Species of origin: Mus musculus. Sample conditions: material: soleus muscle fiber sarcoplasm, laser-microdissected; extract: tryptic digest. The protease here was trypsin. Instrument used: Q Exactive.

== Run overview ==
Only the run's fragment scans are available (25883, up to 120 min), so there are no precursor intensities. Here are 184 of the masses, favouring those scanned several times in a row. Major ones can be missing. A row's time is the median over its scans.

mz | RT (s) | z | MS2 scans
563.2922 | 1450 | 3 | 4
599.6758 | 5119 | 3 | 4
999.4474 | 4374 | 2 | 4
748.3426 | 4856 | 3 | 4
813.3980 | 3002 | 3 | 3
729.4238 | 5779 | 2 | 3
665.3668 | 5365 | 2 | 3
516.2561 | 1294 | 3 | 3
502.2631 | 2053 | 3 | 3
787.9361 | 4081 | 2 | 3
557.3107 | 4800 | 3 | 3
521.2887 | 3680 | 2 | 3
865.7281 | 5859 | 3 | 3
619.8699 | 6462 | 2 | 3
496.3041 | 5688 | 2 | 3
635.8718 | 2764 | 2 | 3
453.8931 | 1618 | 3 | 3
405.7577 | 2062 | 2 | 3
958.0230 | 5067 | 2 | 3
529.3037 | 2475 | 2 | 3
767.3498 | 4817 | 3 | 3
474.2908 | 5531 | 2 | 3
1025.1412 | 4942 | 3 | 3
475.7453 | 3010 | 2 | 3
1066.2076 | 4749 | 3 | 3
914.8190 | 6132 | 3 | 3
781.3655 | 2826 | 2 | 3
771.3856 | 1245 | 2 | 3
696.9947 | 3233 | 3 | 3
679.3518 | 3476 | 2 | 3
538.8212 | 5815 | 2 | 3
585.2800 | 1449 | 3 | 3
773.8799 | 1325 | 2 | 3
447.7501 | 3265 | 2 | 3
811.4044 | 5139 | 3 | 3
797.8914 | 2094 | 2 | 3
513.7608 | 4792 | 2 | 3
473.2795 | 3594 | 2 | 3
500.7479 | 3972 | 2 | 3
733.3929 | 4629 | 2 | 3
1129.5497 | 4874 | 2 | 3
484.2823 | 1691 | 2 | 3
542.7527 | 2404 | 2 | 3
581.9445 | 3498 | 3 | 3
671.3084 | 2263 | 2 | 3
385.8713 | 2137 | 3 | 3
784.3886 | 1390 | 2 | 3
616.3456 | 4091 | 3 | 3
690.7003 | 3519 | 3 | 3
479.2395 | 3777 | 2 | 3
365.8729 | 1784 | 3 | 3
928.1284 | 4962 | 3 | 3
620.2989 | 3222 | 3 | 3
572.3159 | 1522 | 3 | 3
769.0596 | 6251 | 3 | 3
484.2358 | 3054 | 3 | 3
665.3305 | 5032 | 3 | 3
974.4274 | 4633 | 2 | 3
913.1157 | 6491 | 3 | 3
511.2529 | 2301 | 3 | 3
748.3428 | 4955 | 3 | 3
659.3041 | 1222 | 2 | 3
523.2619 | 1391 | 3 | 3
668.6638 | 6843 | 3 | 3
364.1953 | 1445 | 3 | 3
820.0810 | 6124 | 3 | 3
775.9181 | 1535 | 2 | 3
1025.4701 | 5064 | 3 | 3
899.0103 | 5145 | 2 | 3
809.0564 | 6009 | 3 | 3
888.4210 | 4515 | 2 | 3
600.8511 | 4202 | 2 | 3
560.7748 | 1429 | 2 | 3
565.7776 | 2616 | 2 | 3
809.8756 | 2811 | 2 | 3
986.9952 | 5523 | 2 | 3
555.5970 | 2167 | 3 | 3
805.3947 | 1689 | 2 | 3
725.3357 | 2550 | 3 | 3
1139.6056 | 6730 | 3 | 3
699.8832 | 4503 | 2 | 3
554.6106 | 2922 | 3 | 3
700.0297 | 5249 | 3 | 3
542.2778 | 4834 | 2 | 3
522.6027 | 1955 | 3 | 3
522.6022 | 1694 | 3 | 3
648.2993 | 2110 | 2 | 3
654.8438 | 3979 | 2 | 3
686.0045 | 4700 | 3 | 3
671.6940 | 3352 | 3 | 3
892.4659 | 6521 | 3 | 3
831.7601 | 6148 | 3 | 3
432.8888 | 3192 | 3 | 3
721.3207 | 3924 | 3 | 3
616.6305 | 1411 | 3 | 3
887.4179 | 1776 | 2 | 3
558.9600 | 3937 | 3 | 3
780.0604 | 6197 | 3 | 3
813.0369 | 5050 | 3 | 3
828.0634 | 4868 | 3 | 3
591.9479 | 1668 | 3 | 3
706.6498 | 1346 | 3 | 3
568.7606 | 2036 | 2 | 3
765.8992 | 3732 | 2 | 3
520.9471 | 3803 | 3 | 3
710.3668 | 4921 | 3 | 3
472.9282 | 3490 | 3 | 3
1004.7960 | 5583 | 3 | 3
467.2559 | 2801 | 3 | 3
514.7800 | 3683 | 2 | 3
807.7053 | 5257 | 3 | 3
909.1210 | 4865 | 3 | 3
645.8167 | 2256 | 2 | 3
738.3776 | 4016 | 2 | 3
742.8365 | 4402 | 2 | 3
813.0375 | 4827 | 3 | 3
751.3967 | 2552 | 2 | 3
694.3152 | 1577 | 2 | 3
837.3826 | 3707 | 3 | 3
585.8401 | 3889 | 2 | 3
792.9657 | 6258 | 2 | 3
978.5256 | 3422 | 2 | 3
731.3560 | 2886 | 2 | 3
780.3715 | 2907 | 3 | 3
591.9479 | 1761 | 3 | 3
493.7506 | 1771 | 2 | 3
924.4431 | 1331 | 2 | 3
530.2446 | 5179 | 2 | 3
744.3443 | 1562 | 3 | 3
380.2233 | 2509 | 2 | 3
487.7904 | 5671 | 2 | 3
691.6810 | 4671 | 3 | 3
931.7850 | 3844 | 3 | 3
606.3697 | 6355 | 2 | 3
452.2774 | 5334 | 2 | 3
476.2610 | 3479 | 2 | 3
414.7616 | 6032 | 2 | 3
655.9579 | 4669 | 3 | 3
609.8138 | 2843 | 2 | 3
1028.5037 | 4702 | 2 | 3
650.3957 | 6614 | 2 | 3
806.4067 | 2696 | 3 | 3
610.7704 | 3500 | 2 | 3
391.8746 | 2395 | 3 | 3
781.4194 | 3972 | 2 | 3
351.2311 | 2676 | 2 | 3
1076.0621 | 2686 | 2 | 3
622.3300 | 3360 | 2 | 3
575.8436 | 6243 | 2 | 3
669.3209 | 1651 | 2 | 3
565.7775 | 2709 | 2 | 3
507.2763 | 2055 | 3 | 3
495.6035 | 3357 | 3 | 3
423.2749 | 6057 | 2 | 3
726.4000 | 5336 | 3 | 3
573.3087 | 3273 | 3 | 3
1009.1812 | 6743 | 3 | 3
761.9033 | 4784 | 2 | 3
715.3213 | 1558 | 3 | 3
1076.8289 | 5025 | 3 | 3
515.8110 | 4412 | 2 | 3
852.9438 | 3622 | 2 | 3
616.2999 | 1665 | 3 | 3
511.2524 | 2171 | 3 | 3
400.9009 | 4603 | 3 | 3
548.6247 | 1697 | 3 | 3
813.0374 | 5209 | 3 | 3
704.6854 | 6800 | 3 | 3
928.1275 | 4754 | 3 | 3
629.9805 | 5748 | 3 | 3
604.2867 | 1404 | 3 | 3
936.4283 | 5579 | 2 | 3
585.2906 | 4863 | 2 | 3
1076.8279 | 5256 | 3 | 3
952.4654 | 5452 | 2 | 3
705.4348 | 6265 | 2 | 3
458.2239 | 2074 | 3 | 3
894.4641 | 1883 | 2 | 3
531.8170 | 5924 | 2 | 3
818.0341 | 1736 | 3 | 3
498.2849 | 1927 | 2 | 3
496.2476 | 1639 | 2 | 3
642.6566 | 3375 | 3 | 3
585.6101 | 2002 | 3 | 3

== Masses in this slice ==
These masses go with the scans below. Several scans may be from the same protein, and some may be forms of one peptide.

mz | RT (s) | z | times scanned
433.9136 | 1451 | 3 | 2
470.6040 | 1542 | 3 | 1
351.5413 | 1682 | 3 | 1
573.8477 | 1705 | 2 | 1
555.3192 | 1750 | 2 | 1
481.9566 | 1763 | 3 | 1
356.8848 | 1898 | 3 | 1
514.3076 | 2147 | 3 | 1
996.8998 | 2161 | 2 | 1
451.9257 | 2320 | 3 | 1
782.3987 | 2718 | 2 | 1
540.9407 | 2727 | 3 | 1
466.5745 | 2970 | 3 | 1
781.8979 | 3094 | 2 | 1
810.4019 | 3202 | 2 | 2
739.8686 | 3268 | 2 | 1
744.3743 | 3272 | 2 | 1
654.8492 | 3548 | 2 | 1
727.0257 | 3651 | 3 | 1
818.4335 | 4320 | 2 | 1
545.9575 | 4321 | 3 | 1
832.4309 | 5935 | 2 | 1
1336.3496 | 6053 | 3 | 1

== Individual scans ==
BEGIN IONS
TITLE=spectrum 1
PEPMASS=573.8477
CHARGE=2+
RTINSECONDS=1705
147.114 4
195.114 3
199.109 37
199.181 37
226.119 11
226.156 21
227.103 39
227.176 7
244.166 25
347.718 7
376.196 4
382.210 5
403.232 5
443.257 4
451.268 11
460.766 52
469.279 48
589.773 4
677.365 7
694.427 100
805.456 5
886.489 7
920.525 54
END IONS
What each peak is:
m/z 147.114: y1+
m/z 244.166: y2+
m/z 469.279: y4+
m/z 694.427: y6+
m/z 347.718: y6++
m/z 920.525: y8+
m/z 460.766: y8++
m/z 227.176: b2+
m/z 226.156: y2-H2O+
m/z 451.268: y4-H2O+
m/z 805.456: y7-H2O+
m/z 403.232: y7-H2O++
m/z 199.181: a2+
m/z 199.109: int. PE-CO
m/z 226.119: int. PQ
m/z 227.103: int. PE
m/z 677.365: int. PEPKPQ
Best match: LLPEPKPQPK, probability 0.99

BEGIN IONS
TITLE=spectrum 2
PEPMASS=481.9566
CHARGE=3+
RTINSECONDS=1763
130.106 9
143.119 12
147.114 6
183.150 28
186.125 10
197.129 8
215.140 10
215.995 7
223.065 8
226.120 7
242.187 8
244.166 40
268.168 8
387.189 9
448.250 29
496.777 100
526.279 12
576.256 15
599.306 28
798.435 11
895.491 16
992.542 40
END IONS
What each peak is:
m/z 147.114: y1+
m/z 244.166: y2+
m/z 599.306: y5+
m/z 798.435: y7+
m/z 895.491: y8+
m/z 448.250: y8++
m/z 992.542: y9+
m/z 496.777: y9++
m/z 242.187: b2+
Best match: LKPLPPKAPEEPK, probability 0.99

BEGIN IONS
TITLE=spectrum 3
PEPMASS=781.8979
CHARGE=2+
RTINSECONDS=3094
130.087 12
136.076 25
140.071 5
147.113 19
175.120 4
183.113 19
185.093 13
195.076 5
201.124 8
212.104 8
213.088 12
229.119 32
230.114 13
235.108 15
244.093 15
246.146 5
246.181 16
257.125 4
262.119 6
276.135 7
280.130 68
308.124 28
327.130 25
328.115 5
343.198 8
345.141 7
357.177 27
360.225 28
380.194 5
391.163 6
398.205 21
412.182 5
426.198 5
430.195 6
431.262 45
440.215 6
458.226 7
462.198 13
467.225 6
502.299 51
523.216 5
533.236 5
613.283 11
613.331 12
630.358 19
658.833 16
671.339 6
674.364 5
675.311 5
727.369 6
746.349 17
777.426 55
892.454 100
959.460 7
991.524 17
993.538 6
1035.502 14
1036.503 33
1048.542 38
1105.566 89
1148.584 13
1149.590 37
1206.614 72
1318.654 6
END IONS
What each peak is:
m/z 147.113: y1+
m/z 246.181: y2+
m/z 360.225: y3+
m/z 431.262: y4+
m/z 502.299: y5+
m/z 630.358: y6+
m/z 777.426: y7+
m/z 892.454: y8+
m/z 991.524: y9+
m/z 1048.542: y10+
m/z 1105.566: y11+
m/z 1206.614: y12+
m/z 229.119: b2+
m/z 357.177: b3+
m/z 458.226: b4+
m/z 671.339: b7+
m/z 130.087: y1-NH3+
m/z 343.198: y3-NH3+
m/z 613.331: y6-NH3+
m/z 658.833: y13-H2O++
m/z 440.215: b4-H2O+
m/z 201.124: a2+
m/z 212.104: int. QT-H2O
m/z 230.114: int. QT
m/z 244.093: int. DQ
m/z 257.125: int. AAN
m/z 276.135: int. FQ
m/z 327.130: int. DQT-H2O
m/z 345.141: int. DQT
m/z 391.163: int. DFQ
m/z 462.198: int. DFQA
Best match: LDQTGGVDFQAANVK, probability 0.99

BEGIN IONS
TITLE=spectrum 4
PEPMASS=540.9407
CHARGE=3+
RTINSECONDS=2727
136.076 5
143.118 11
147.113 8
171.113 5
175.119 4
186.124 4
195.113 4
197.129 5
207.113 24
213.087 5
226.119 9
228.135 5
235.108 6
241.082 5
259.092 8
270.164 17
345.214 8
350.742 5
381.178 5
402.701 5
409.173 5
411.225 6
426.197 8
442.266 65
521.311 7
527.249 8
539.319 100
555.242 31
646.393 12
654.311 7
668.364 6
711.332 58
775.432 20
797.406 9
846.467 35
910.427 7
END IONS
What each peak is:
m/z 147.113: y1+
m/z 345.214: y3+
m/z 442.266: y4+
m/z 539.319: y5+
m/z 270.164: y5++
m/z 668.364: y6+
m/z 797.406: y7+
m/z 226.119: b2+
m/z 426.197: b4+
m/z 555.242: b5+
m/z 654.311: b6+
m/z 711.332: b7+
m/z 521.311: y5-H2O+
m/z 527.249: a5+
m/z 143.118: int. GI-CO
m/z 171.113: int. GI
m/z 195.113: int. PP
m/z 241.082: int. EE-H2O
m/z 259.092: int. EE
Best match: (+57.02)-APAEEVGIEEPPPTK, probability 0.75

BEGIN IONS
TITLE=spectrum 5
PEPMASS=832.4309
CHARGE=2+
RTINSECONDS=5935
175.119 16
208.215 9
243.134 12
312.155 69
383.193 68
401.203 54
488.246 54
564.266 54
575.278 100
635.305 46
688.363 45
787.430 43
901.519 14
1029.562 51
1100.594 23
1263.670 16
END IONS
What each peak is:
m/z 175.119: y1+
m/z 488.246: y4+
m/z 575.278: y5+
m/z 688.363: y6+
m/z 787.430: y7+
m/z 1029.562: y9+
m/z 1100.594: y10+
m/z 1263.670: y11+
m/z 243.134: b2+
m/z 401.203: b4+
m/z 564.266: b5+
m/z 635.305: b6+
m/z 312.155: b3-H2O+
m/z 383.193: b4-H2O+
Best match: (+27.99)-TISAYAELVISPSER, probability 0.90

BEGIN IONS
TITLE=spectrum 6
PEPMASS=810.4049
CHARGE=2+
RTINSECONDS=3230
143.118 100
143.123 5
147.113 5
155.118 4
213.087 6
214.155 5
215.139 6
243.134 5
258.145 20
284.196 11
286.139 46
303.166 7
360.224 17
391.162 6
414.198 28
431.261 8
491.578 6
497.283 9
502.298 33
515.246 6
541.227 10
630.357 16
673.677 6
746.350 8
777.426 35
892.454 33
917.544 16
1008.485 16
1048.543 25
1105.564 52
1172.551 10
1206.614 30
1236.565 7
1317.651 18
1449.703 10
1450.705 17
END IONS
Relative to scan 3, the neutral mass is about 57.01 Da heavier. Recurring here: scan 3's y4+, y5+, y6+, y7+, y8+, y10+, y11+ and y12+. Moved by the same mass: scan 3's b2+ to 286.139, b3+ to 414.198, b4+ to 515.246.
What each peak is:
m/z 147.113: y1+
m/z 360.224: y3+
m/z 431.261: y4+
m/z 502.298: y5+
m/z 630.357: y6+
m/z 777.426: y7+
m/z 892.454: y8+
m/z 1048.543: y10+
m/z 1105.564: y11+
m/z 1206.614: y12+
m/z 1449.703: y14+
m/z 286.139: b2+
m/z 414.198: b3+
m/z 515.246: b4+
m/z 1317.651: y13-NH3+
m/z 143.118: a1+
m/z 258.145: a2+
m/z 391.162: int. DFQ
m/z 1450.705: y14+ isotope
Best match: (+57.02)-LDQTGGVDFQAANVK, probability 0.85

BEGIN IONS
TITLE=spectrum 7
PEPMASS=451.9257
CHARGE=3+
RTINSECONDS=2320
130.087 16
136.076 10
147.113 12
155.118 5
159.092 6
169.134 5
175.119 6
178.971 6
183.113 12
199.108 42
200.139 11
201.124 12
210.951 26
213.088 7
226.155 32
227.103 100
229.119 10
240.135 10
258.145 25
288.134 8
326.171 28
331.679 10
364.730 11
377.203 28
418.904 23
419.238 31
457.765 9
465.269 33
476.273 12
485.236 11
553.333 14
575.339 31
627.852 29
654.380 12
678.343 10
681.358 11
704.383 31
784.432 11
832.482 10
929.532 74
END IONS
What each peak is:
m/z 147.113: y1+
m/z 377.203: y3+
m/z 476.273: y4+
m/z 575.339: y5+
m/z 704.383: y6+
m/z 832.482: y7+
m/z 929.532: y8+
m/z 465.269: y8++
m/z 627.852: y11++
m/z 418.904: y11+++
m/z 326.171: b3+
m/z 130.087: y1-NH3+
m/z 258.145: y2-H2O+
m/z 169.134: a2+
m/z 183.113: int. VT-H2O
m/z 199.108: int. PE-CO
m/z 201.124: int. VT
m/z 226.155: int. PK
m/z 227.103: int. PE
m/z 229.119: int. EV
m/z 553.333: int. PKEVV
m/z 654.380: int. PKEVVT
m/z 419.238: y11+++ isotope
Best match: VPEVPKEVVTEK, probability 0.99

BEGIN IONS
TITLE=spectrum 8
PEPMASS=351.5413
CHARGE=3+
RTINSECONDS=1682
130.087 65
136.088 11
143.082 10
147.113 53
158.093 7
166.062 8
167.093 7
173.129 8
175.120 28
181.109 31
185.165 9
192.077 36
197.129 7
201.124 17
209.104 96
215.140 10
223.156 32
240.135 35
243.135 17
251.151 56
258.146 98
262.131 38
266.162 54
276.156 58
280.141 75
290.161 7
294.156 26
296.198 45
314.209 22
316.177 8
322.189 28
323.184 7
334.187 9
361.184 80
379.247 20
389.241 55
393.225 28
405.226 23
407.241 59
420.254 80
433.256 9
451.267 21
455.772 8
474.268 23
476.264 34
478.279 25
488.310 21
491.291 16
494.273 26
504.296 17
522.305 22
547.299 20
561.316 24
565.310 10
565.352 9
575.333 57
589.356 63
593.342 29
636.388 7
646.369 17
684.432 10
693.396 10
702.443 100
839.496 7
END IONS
What each peak is:
m/z 147.113: y1+
m/z 276.156: y2+
m/z 389.241: y3+
m/z 488.310: y4+
m/z 589.356: y5+
m/z 702.443: y6+
m/z 839.496: y7+
m/z 420.254: y7++
m/z 455.772: y8++
m/z 491.291: y9++
m/z 143.082: b2+
m/z 565.310: b6+
m/z 130.087: y1-NH3+
m/z 258.146: y2-H2O+
m/z 684.432: y6-H2O+
m/z 547.299: b6-H2O+
m/z 646.369: b7-H2O+
m/z 280.141: int. AAH
m/z 296.198: int. LTV-H2O
m/z 314.209: int. LTV
m/z 322.189: int. AHL
m/z 393.225: int. AAHL
m/z 451.267: int. HLTV
Best match: AAAHLTVIEK, probability 0.99

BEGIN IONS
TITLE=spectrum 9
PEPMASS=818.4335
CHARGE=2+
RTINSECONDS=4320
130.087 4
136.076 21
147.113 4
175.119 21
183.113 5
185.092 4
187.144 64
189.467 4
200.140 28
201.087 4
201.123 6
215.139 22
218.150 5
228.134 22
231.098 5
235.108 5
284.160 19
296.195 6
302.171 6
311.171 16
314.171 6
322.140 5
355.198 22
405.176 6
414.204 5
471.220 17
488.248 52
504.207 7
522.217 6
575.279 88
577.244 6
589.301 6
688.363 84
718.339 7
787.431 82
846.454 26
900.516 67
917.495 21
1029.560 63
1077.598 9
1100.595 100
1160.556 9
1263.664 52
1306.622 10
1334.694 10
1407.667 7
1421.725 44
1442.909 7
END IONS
Against scan 5, the neutral mass is about 27.99 Da lighter. Recurring here: scan 5's y1+, y4+, y5+, y6+, y7+, y9+, y10+ and y11+. Shifted by that mass: scan 5's b2+ to 215.139.
What each peak is:
m/z 175.119: y1+
m/z 488.248: y4+
m/z 575.279: y5+
m/z 688.363: y6+
m/z 787.431: y7+
m/z 900.516: y8+
m/z 1029.560: y9+
m/z 1100.595: y10+
m/z 1263.664: y11+
m/z 1334.694: y12+
m/z 1421.725: y13+
m/z 215.139: b2+
m/z 302.171: b3+
m/z 471.220: y4-NH3+
m/z 284.160: b3-H2O+
m/z 355.198: b4-H2O+
m/z 589.301: b6-H2O+
m/z 718.339: b7-H2O+
m/z 187.144: a2+
m/z 183.113: int. IS-H2O
m/z 185.092: int. SP
m/z 201.087: int. AE
m/z 201.123: int. IS
m/z 235.108: int. AY
m/z 314.171: int. AEL
m/z 322.140: int. SAY
m/z 136.076: imm. Y
Best match: TISAYAELVISPSER, probability 0.99

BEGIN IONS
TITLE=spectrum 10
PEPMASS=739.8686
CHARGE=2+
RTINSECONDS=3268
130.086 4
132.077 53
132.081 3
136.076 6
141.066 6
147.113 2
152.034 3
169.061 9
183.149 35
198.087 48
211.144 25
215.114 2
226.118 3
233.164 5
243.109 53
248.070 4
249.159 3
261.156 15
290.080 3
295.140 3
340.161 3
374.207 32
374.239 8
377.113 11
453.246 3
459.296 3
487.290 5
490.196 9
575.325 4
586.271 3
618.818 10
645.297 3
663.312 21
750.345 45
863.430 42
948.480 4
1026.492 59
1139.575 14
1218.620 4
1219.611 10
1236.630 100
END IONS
What each peak is:
m/z 147.113: y1+
m/z 261.156: y2+
m/z 374.239: y3+
m/z 663.312: y5+
m/z 750.345: y6+
m/z 863.430: y7+
m/z 1026.492: y8+
m/z 1139.575: y9+
m/z 1236.630: y10+
m/z 618.818: y10++
m/z 243.109: b2+
m/z 340.161: b3+
m/z 453.246: b4+
m/z 130.086: y1-NH3+
m/z 645.297: y5-H2O+
m/z 1218.620: y10-H2O+
m/z 1219.611: y10-NH3+
m/z 215.114: a2+
m/z 183.149: int. PL-CO
m/z 211.144: int. PL
m/z 226.118: int. QP
m/z 248.070: int. SC(+57.02)
m/z 290.080: int. C(+57.02)E
m/z 374.207: int. PLY
m/z 377.113: int. SC(+57.02)E
m/z 487.290: int. PLYL
m/z 490.196: int. LSC(+57.02)E
m/z 136.076: imm. Y
Best match: (+57.02)-GQPLYLSC(+57.02)ELNK, probability 0.65

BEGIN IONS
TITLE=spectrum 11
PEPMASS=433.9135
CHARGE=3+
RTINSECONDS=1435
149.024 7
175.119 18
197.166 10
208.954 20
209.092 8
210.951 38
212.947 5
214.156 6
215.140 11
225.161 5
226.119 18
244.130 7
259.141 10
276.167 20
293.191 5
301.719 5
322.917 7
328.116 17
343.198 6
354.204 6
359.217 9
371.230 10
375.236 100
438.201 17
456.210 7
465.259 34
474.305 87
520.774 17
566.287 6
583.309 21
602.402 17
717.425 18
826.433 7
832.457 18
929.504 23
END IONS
What each peak is:
m/z 175.119: y1+
m/z 276.167: y2+
m/z 375.236: y3+
m/z 474.305: y4+
m/z 602.402: y5+
m/z 717.425: y6+
m/z 359.217: y6++
m/z 832.457: y7+
m/z 929.504: y8+
m/z 465.259: y8++
m/z 371.230: b3+
m/z 583.309: b5+
m/z 826.433: b7+
m/z 259.141: y2-NH3+
m/z 293.191: y5-NH3++
m/z 520.774: y9-H2O++
m/z 225.161: b2-NH3+
m/z 354.204: b3-NH3+
m/z 566.287: b5-NH3+
m/z 244.130: int. DK
m/z 328.116: int. PN(+0.98)D
m/z 343.198: int. DKV
m/z 456.210: int. PN(+0.98)DK
Best match: KLEPN(+0.98)DKVVTR, probability 0.99

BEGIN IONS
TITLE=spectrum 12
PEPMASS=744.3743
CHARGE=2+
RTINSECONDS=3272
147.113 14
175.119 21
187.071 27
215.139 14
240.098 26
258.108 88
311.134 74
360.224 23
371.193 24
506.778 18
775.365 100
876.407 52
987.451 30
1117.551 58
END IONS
What each peak is:
m/z 147.113: y1+
m/z 775.365: y6+
m/z 876.407: y7+
m/z 1117.551: y9+
m/z 187.071: b2+
m/z 258.108: b3+
m/z 371.193: b4+
m/z 987.451: y8-NH3+
m/z 240.098: b3-H2O+
Best match: GEALLQTPEC(+57.02)EIK, probability 0.99

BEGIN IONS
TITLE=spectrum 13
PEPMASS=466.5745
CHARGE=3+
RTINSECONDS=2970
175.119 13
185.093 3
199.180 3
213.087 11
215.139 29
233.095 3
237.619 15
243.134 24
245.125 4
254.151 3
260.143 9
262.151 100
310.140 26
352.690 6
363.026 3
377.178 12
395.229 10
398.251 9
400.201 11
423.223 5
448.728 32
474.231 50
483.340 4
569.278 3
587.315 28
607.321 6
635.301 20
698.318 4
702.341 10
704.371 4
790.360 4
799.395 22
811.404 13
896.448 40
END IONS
What each peak is:
m/z 175.119: y1+
m/z 262.151: y2+
m/z 377.178: y3+
m/z 474.231: y4+
m/z 237.619: y4++
m/z 587.315: y5+
m/z 702.341: y6+
m/z 799.395: y7+
m/z 400.201: y7++
m/z 896.448: y8+
m/z 448.728: y8++
m/z 243.134: b2+
m/z 811.404: b7+
m/z 245.125: y2-NH3+
m/z 215.139: a2+
m/z 185.093: int. PD-CO
m/z 213.087: int. PD
m/z 260.143: int. MK
m/z 310.140: int. PPD
m/z 423.223: int. PPDI
m/z 635.301: int. PPDIPD
Best match: LEMKPPDIPDSR, probability 0.99

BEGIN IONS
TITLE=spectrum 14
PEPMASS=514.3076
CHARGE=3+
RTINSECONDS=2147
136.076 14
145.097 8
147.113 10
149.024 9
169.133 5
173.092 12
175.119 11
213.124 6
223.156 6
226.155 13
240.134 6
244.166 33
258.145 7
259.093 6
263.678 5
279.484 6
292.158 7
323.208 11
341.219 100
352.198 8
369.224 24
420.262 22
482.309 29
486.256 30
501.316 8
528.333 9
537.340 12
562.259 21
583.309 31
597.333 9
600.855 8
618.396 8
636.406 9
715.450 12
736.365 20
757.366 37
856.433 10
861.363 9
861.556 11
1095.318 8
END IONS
What each peak is:
m/z 147.113: y1+
m/z 244.166: y2+
m/z 341.219: y3+
m/z 537.340: y5+
m/z 636.406: y6+
m/z 861.556: y8+
m/z 528.333: y10++
m/z 258.145: b2+
m/z 486.256: b4+
m/z 583.309: b5+
m/z 292.158: b5++
m/z 600.855: b11++
m/z 226.155: y2-H2O+
m/z 323.208: y3-H2O+
m/z 240.134: b2-H2O+
m/z 259.093: int. EE
m/z 420.262: int. PPPK
m/z 618.396: int. PPKVPV
Best match: KEEVPPPKVPVPPK, probability 0.99

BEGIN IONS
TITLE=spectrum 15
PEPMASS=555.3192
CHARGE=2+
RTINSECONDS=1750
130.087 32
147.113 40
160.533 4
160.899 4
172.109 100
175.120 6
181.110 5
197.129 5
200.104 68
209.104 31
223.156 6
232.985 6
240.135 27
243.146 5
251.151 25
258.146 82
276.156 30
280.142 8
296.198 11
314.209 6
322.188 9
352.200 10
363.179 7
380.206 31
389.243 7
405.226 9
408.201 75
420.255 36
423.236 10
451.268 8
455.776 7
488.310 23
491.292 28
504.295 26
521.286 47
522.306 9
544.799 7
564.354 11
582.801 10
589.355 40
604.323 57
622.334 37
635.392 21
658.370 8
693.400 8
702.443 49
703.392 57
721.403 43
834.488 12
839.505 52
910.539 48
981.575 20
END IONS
Compared with scan 8, the neutral mass is about 57.02 Da heavier. Shared peaks include that scan's y3+, y4+, y5+, y6+, y7+, y7++, y8++ and y9++. Moved by the same mass: that scan's b2+ to 200.104, b6+ to 622.334.
What each peak is:
m/z 147.113: y1+
m/z 276.156: y2+
m/z 389.243: y3+
m/z 488.310: y4+
m/z 589.355: y5+
m/z 702.443: y6+
m/z 839.505: y7+
m/z 420.255: y7++
m/z 910.539: y8+
m/z 455.776: y8++
m/z 981.575: y9+
m/z 491.292: y9++
m/z 200.104: b2+
m/z 408.201: b4+
m/z 521.286: b5+
m/z 622.334: b6+
m/z 721.403: b7+
m/z 834.488: b8+
m/z 130.087: y1-NH3+
m/z 258.146: y2-H2O+
m/z 604.323: b6-H2O+
m/z 703.392: b7-H2O+
m/z 352.200: b7-H2O++
m/z 172.109: a2+
m/z 243.146: a3+
m/z 380.206: a4+
m/z 181.110: int. AH-CO
m/z 209.104: int. AH
m/z 223.156: int. HL-CO
m/z 251.151: int. HL
m/z 280.142: int. AAH
m/z 296.198: int. LTV-H2O
m/z 314.209: int. LTV
m/z 322.188: int. AHL
m/z 423.236: int. AHLT
m/z 451.268: int. HLTV
Best match: (+57.02)-AAAHLTVIEK, probability 0.90

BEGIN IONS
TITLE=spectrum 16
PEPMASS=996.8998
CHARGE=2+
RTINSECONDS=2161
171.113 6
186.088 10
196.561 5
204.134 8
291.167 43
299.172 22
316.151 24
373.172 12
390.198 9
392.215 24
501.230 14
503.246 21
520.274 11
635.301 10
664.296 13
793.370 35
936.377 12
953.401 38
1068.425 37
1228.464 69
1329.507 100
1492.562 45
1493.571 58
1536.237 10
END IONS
What each peak is:
m/z 204.134: y2+
m/z 291.167: y3+
m/z 392.215: y4+
m/z 520.274: y5+
m/z 635.301: y6+
m/z 793.370: y8+
m/z 953.401: y9+
m/z 1068.425: y10+
m/z 1228.464: y11+
m/z 1329.507: y12+
m/z 1492.562: y13+
m/z 316.151: b3+
m/z 373.172: b4+
m/z 501.230: b5+
m/z 664.296: b6+
m/z 503.246: y5-NH3+
m/z 936.377: y9-NH3+
m/z 171.113: int. IG
m/z 186.088: int. GQ
m/z 299.172: int. IGQ
m/z 1493.571: y13+ isotope
Best match: SDIGQYTC(+57.02)DC(+57.02)GTDQTSGK, probability 0.99

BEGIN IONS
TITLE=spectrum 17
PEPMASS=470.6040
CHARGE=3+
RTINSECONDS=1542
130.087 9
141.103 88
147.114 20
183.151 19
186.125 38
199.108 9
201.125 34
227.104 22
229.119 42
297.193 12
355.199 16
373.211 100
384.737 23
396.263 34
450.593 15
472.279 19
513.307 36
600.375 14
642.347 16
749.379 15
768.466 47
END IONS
What each peak is:
m/z 147.114: y1+
m/z 373.211: y3+
m/z 472.279: y4+
m/z 600.375: y5+
m/z 768.466: y7+
m/z 384.737: y7++
m/z 186.125: b1+
m/z 513.307: b4+
m/z 642.347: b5+
m/z 130.087: y1-NH3+
m/z 355.199: y3-H2O+
m/z 199.108: b3-NH3++
m/z 201.125: int. VE-CO
m/z 227.104: int. EP
m/z 229.119: int. VE
m/z 297.193: int. PAK
m/z 396.263: int. PAKV
Best match: (+57.02)-KVEVEPAKVPEK, probability 0.75; alternatively K(+57.02)VEVEPAKVPEK, probability 0.10

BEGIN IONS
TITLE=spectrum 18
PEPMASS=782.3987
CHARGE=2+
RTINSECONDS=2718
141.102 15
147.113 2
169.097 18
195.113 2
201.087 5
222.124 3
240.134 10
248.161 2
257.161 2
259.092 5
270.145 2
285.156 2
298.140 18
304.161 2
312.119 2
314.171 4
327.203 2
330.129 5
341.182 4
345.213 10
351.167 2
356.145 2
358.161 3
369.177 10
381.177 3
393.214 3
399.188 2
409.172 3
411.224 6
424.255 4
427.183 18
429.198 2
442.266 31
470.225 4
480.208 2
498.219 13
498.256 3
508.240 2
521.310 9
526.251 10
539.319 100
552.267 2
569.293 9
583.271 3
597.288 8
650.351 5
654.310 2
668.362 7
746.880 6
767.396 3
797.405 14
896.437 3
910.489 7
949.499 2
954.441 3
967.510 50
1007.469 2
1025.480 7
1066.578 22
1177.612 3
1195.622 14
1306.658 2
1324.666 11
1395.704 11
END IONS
What each peak is:
m/z 147.113: y1+
m/z 248.161: y2+
m/z 345.213: y3+
m/z 442.266: y4+
m/z 539.319: y5+
m/z 668.362: y6+
m/z 797.405: y7+
m/z 910.489: y8+
m/z 967.510: y9+
m/z 1066.578: y10+
m/z 1195.622: y11+
m/z 1324.666: y12+
m/z 1395.704: y13+
m/z 746.880: y14++
m/z 169.097: b2+
m/z 240.134: b3+
m/z 369.177: b4+
m/z 498.219: b5+
m/z 597.288: b6+
m/z 654.310: b7+
m/z 767.396: b8+
m/z 896.437: b9+
m/z 1025.480: b10+
m/z 327.203: y3-H2O+
m/z 424.255: y4-H2O+
m/z 521.310: y5-H2O+
m/z 650.351: y6-H2O+
m/z 949.499: y9-H2O+
m/z 1177.612: y11-H2O+
m/z 1306.658: y12-H2O+
m/z 222.124: b3-H2O+
m/z 351.167: b4-H2O+
m/z 480.208: b5-H2O+
m/z 1007.469: b10-H2O+
m/z 141.102: a2+
m/z 341.182: a4+
m/z 470.225: a5+
m/z 569.293: a6+
m/z 195.113: int. PP
m/z 201.087: int. AE
m/z 259.092: int. EE
m/z 298.140: int. PAE
m/z 312.119: int. AEE-H2O
m/z 330.129: int. AEE
m/z 356.145: int. EEP
m/z 358.161: int. EEV
m/z 393.214: int. PPPT
m/z 427.183: int. PAEE
m/z 429.198: int. AEEV
m/z 526.251: int. PAEEV
m/z 583.271: int. PAEEVG
Best match: APAEEVGIEEPPPTK, probability 0.99

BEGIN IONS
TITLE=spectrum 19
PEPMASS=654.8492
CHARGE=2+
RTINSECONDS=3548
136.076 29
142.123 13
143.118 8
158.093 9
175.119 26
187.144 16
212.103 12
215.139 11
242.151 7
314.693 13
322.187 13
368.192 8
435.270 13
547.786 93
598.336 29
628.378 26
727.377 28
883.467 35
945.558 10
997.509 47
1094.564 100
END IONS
What each peak is:
m/z 175.119: y1+
m/z 322.187: y2+
m/z 435.270: y3+
m/z 598.336: y4+
m/z 727.377: y5+
m/z 883.467: y6+
m/z 997.509: y7+
m/z 1094.564: y8+
m/z 547.786: y8++
m/z 215.139: b2+
m/z 158.093: y1-NH3+
m/z 187.144: a2+
m/z 212.103: int. PN
m/z 368.192: int. PNK(+27.99)
m/z 136.076: imm. Y
Best match: LTPNK(+27.99)EYIFR, probability 0.90

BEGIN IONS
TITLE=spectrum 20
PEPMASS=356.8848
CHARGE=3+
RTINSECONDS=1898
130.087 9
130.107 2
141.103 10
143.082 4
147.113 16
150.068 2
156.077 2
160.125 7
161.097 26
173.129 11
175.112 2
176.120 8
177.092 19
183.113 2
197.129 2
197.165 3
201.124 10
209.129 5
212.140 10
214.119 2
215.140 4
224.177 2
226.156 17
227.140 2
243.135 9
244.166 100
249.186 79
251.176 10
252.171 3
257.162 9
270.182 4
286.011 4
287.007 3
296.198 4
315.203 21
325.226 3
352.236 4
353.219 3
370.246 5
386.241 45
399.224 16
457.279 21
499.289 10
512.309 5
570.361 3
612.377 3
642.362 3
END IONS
What each peak is:
m/z 147.113: y1+
m/z 244.166: y2+
m/z 315.203: y3+
m/z 386.241: y4+
m/z 457.279: y5+
m/z 570.361: y6+
m/z 257.162: b2+
m/z 370.246: b3+
m/z 499.289: b4+
m/z 612.377: b5+
m/z 130.087: y1-NH3+
m/z 226.156: y2-H2O+
m/z 227.140: y2-NH3+
m/z 352.236: b3-H2O+
m/z 353.219: b3-NH3+
m/z 143.082: int. AA
m/z 214.119: int. AAA
m/z 215.140: int. LE-CO
m/z 243.135: int. LE
Best match: (+57.02)-AKLELAAAPK, probability 0.65; alternatively AK(+57.02)LELAAAPK, probability 0.05

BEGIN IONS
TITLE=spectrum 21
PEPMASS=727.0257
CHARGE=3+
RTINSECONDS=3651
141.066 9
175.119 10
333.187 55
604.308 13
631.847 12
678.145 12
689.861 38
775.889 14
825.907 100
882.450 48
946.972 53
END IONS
What each peak is:
m/z 175.119: y1+
m/z 333.187: y3+
m/z 604.308: y5+
m/z 631.847: y10++
m/z 825.907: y14++
m/z 882.450: y15++
m/z 946.972: y16++
m/z 141.066: b2-H2O+
Best match: GTQEITGDDRFELIK(+27.99)DGTR, probability 0.35

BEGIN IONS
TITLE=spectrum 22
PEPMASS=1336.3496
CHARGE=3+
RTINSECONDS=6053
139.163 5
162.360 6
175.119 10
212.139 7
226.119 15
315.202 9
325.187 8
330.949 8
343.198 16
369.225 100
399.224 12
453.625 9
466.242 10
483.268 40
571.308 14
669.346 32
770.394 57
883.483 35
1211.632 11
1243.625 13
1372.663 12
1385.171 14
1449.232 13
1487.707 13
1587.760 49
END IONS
What each peak is:
m/z 175.119: y1+
m/z 369.225: y3+
m/z 483.268: y4+
m/z 669.346: y5+
m/z 770.394: y6+
m/z 1243.625: y10+
m/z 1372.663: y11+
m/z 1587.760: y13+
m/z 343.198: b4+
m/z 571.308: b6+
m/z 883.483: b9+
m/z 466.242: y4-NH3+
m/z 226.119: b3-H2O+
m/z 325.187: b4-H2O+
m/z 315.202: a4+
m/z 399.224: int. AVVE
Best match: ATAVVEVNVLDKPGPPAAFDITDVTNESC(+57.02)LLTWNPPR, probability 0.90

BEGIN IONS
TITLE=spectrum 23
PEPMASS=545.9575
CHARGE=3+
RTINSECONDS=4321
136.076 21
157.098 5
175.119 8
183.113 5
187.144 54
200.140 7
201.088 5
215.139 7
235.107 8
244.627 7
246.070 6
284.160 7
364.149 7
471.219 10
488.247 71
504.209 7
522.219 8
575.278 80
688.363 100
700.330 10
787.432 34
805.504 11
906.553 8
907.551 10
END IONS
Same neutral mass as scan 9, in a different charge state and at about the same time. Shared peaks include scan 9's b2+, y1+, y4+, y5+, y6+ and y7+.
What each peak is:
m/z 175.119: y1+
m/z 488.247: y4+
m/z 244.627: y4++
m/z 575.278: y5+
m/z 688.363: y6+
m/z 787.432: y7+
m/z 215.139: b2+
m/z 471.219: y4-NH3+
m/z 284.160: b3-H2O+
m/z 187.144: a2+
m/z 201.088: int. AE
m/z 235.107: int. AY
m/z 364.149: int. YAE
m/z 136.076: imm. Y
Best match: TISAYAELVISPSER, probability 0.90

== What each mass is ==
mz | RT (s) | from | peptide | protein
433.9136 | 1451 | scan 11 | KLEPN(+0.98)DKVVTR | Ttn
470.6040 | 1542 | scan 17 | (+57.02)-KVEVEPAKVPEK (site uncertain) | Ttn
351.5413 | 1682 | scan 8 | AAAHLTVIEK | Ttn
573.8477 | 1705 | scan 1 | LLPEPKPQPK | Ttn
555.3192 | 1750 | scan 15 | (+57.02)-AAAHLTVIEK | Ttn
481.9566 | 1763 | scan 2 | LKPLPPKAPEEPK | Ttn
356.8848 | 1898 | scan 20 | (+57.02)-AKLELAAAPK (uncertain) | Ttn, if the peptide is right
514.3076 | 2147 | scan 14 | KEEVPPPKVPVPPK | Ttn
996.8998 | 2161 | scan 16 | SDIGQYTC(+57.02)DC(+57.02)GTDQTSGK | Ttn
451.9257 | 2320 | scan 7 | VPEVPKEVVTEK | Ttn
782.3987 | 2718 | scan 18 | APAEEVGIEEPPPTK | Ttn
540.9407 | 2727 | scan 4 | (+57.02)-APAEEVGIEEPPPTK (uncertain) | Ttn, if the peptide is right
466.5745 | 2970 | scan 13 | LEMKPPDIPDSR | Ttn
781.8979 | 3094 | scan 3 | LDQTGGVDFQAANVK | Ttn
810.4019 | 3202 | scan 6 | (+57.02)-LDQTGGVDFQAANVK | Ttn
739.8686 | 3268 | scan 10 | (+57.02)-GQPLYLSC(+57.02)ELNK (uncertain) | Ttn, if the peptide is right
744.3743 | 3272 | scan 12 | GEALLQTPEC(+57.02)EIK | Ttn
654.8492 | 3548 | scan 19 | LTPNK(+27.99)EYIFR | Ttn
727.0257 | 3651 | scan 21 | GTQEITGDDRFELIK(+27.99)DGTR (only a guess) | Ttn, if the peptide is right
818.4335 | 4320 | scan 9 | TISAYAELVISPSER | Ttn
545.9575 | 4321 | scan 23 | TISAYAELVISPSER | Ttn
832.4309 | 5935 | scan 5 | (+27.99)-TISAYAELVISPSER | Ttn
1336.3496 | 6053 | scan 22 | ATAVVEVNVLDKPGPPAAFDITDVTNESC(+57.02)LLTWNPPR | Ttn

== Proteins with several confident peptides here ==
- Scans 1, 2, 3, 5, 6, 7, 8, 9, 11, 12, 13, 14, 15, 16, 17, 18, 19, 22 and 23: 15 peptides of Titin (Ttn, A2ASS6). These scans cover residues 9818-9829, 10304-10317, 10424-10435, 10494-10508, 10705-10717, 12409-12420, 12726-12735, 13871-13888, 13932-13944, 13959-13973, 14023-14033, 14419-14428, 15234-15248, 15561-15597 and 15636-15645 of its 35213 residues. Scans 4, 10, 20 and 21 may belong here too.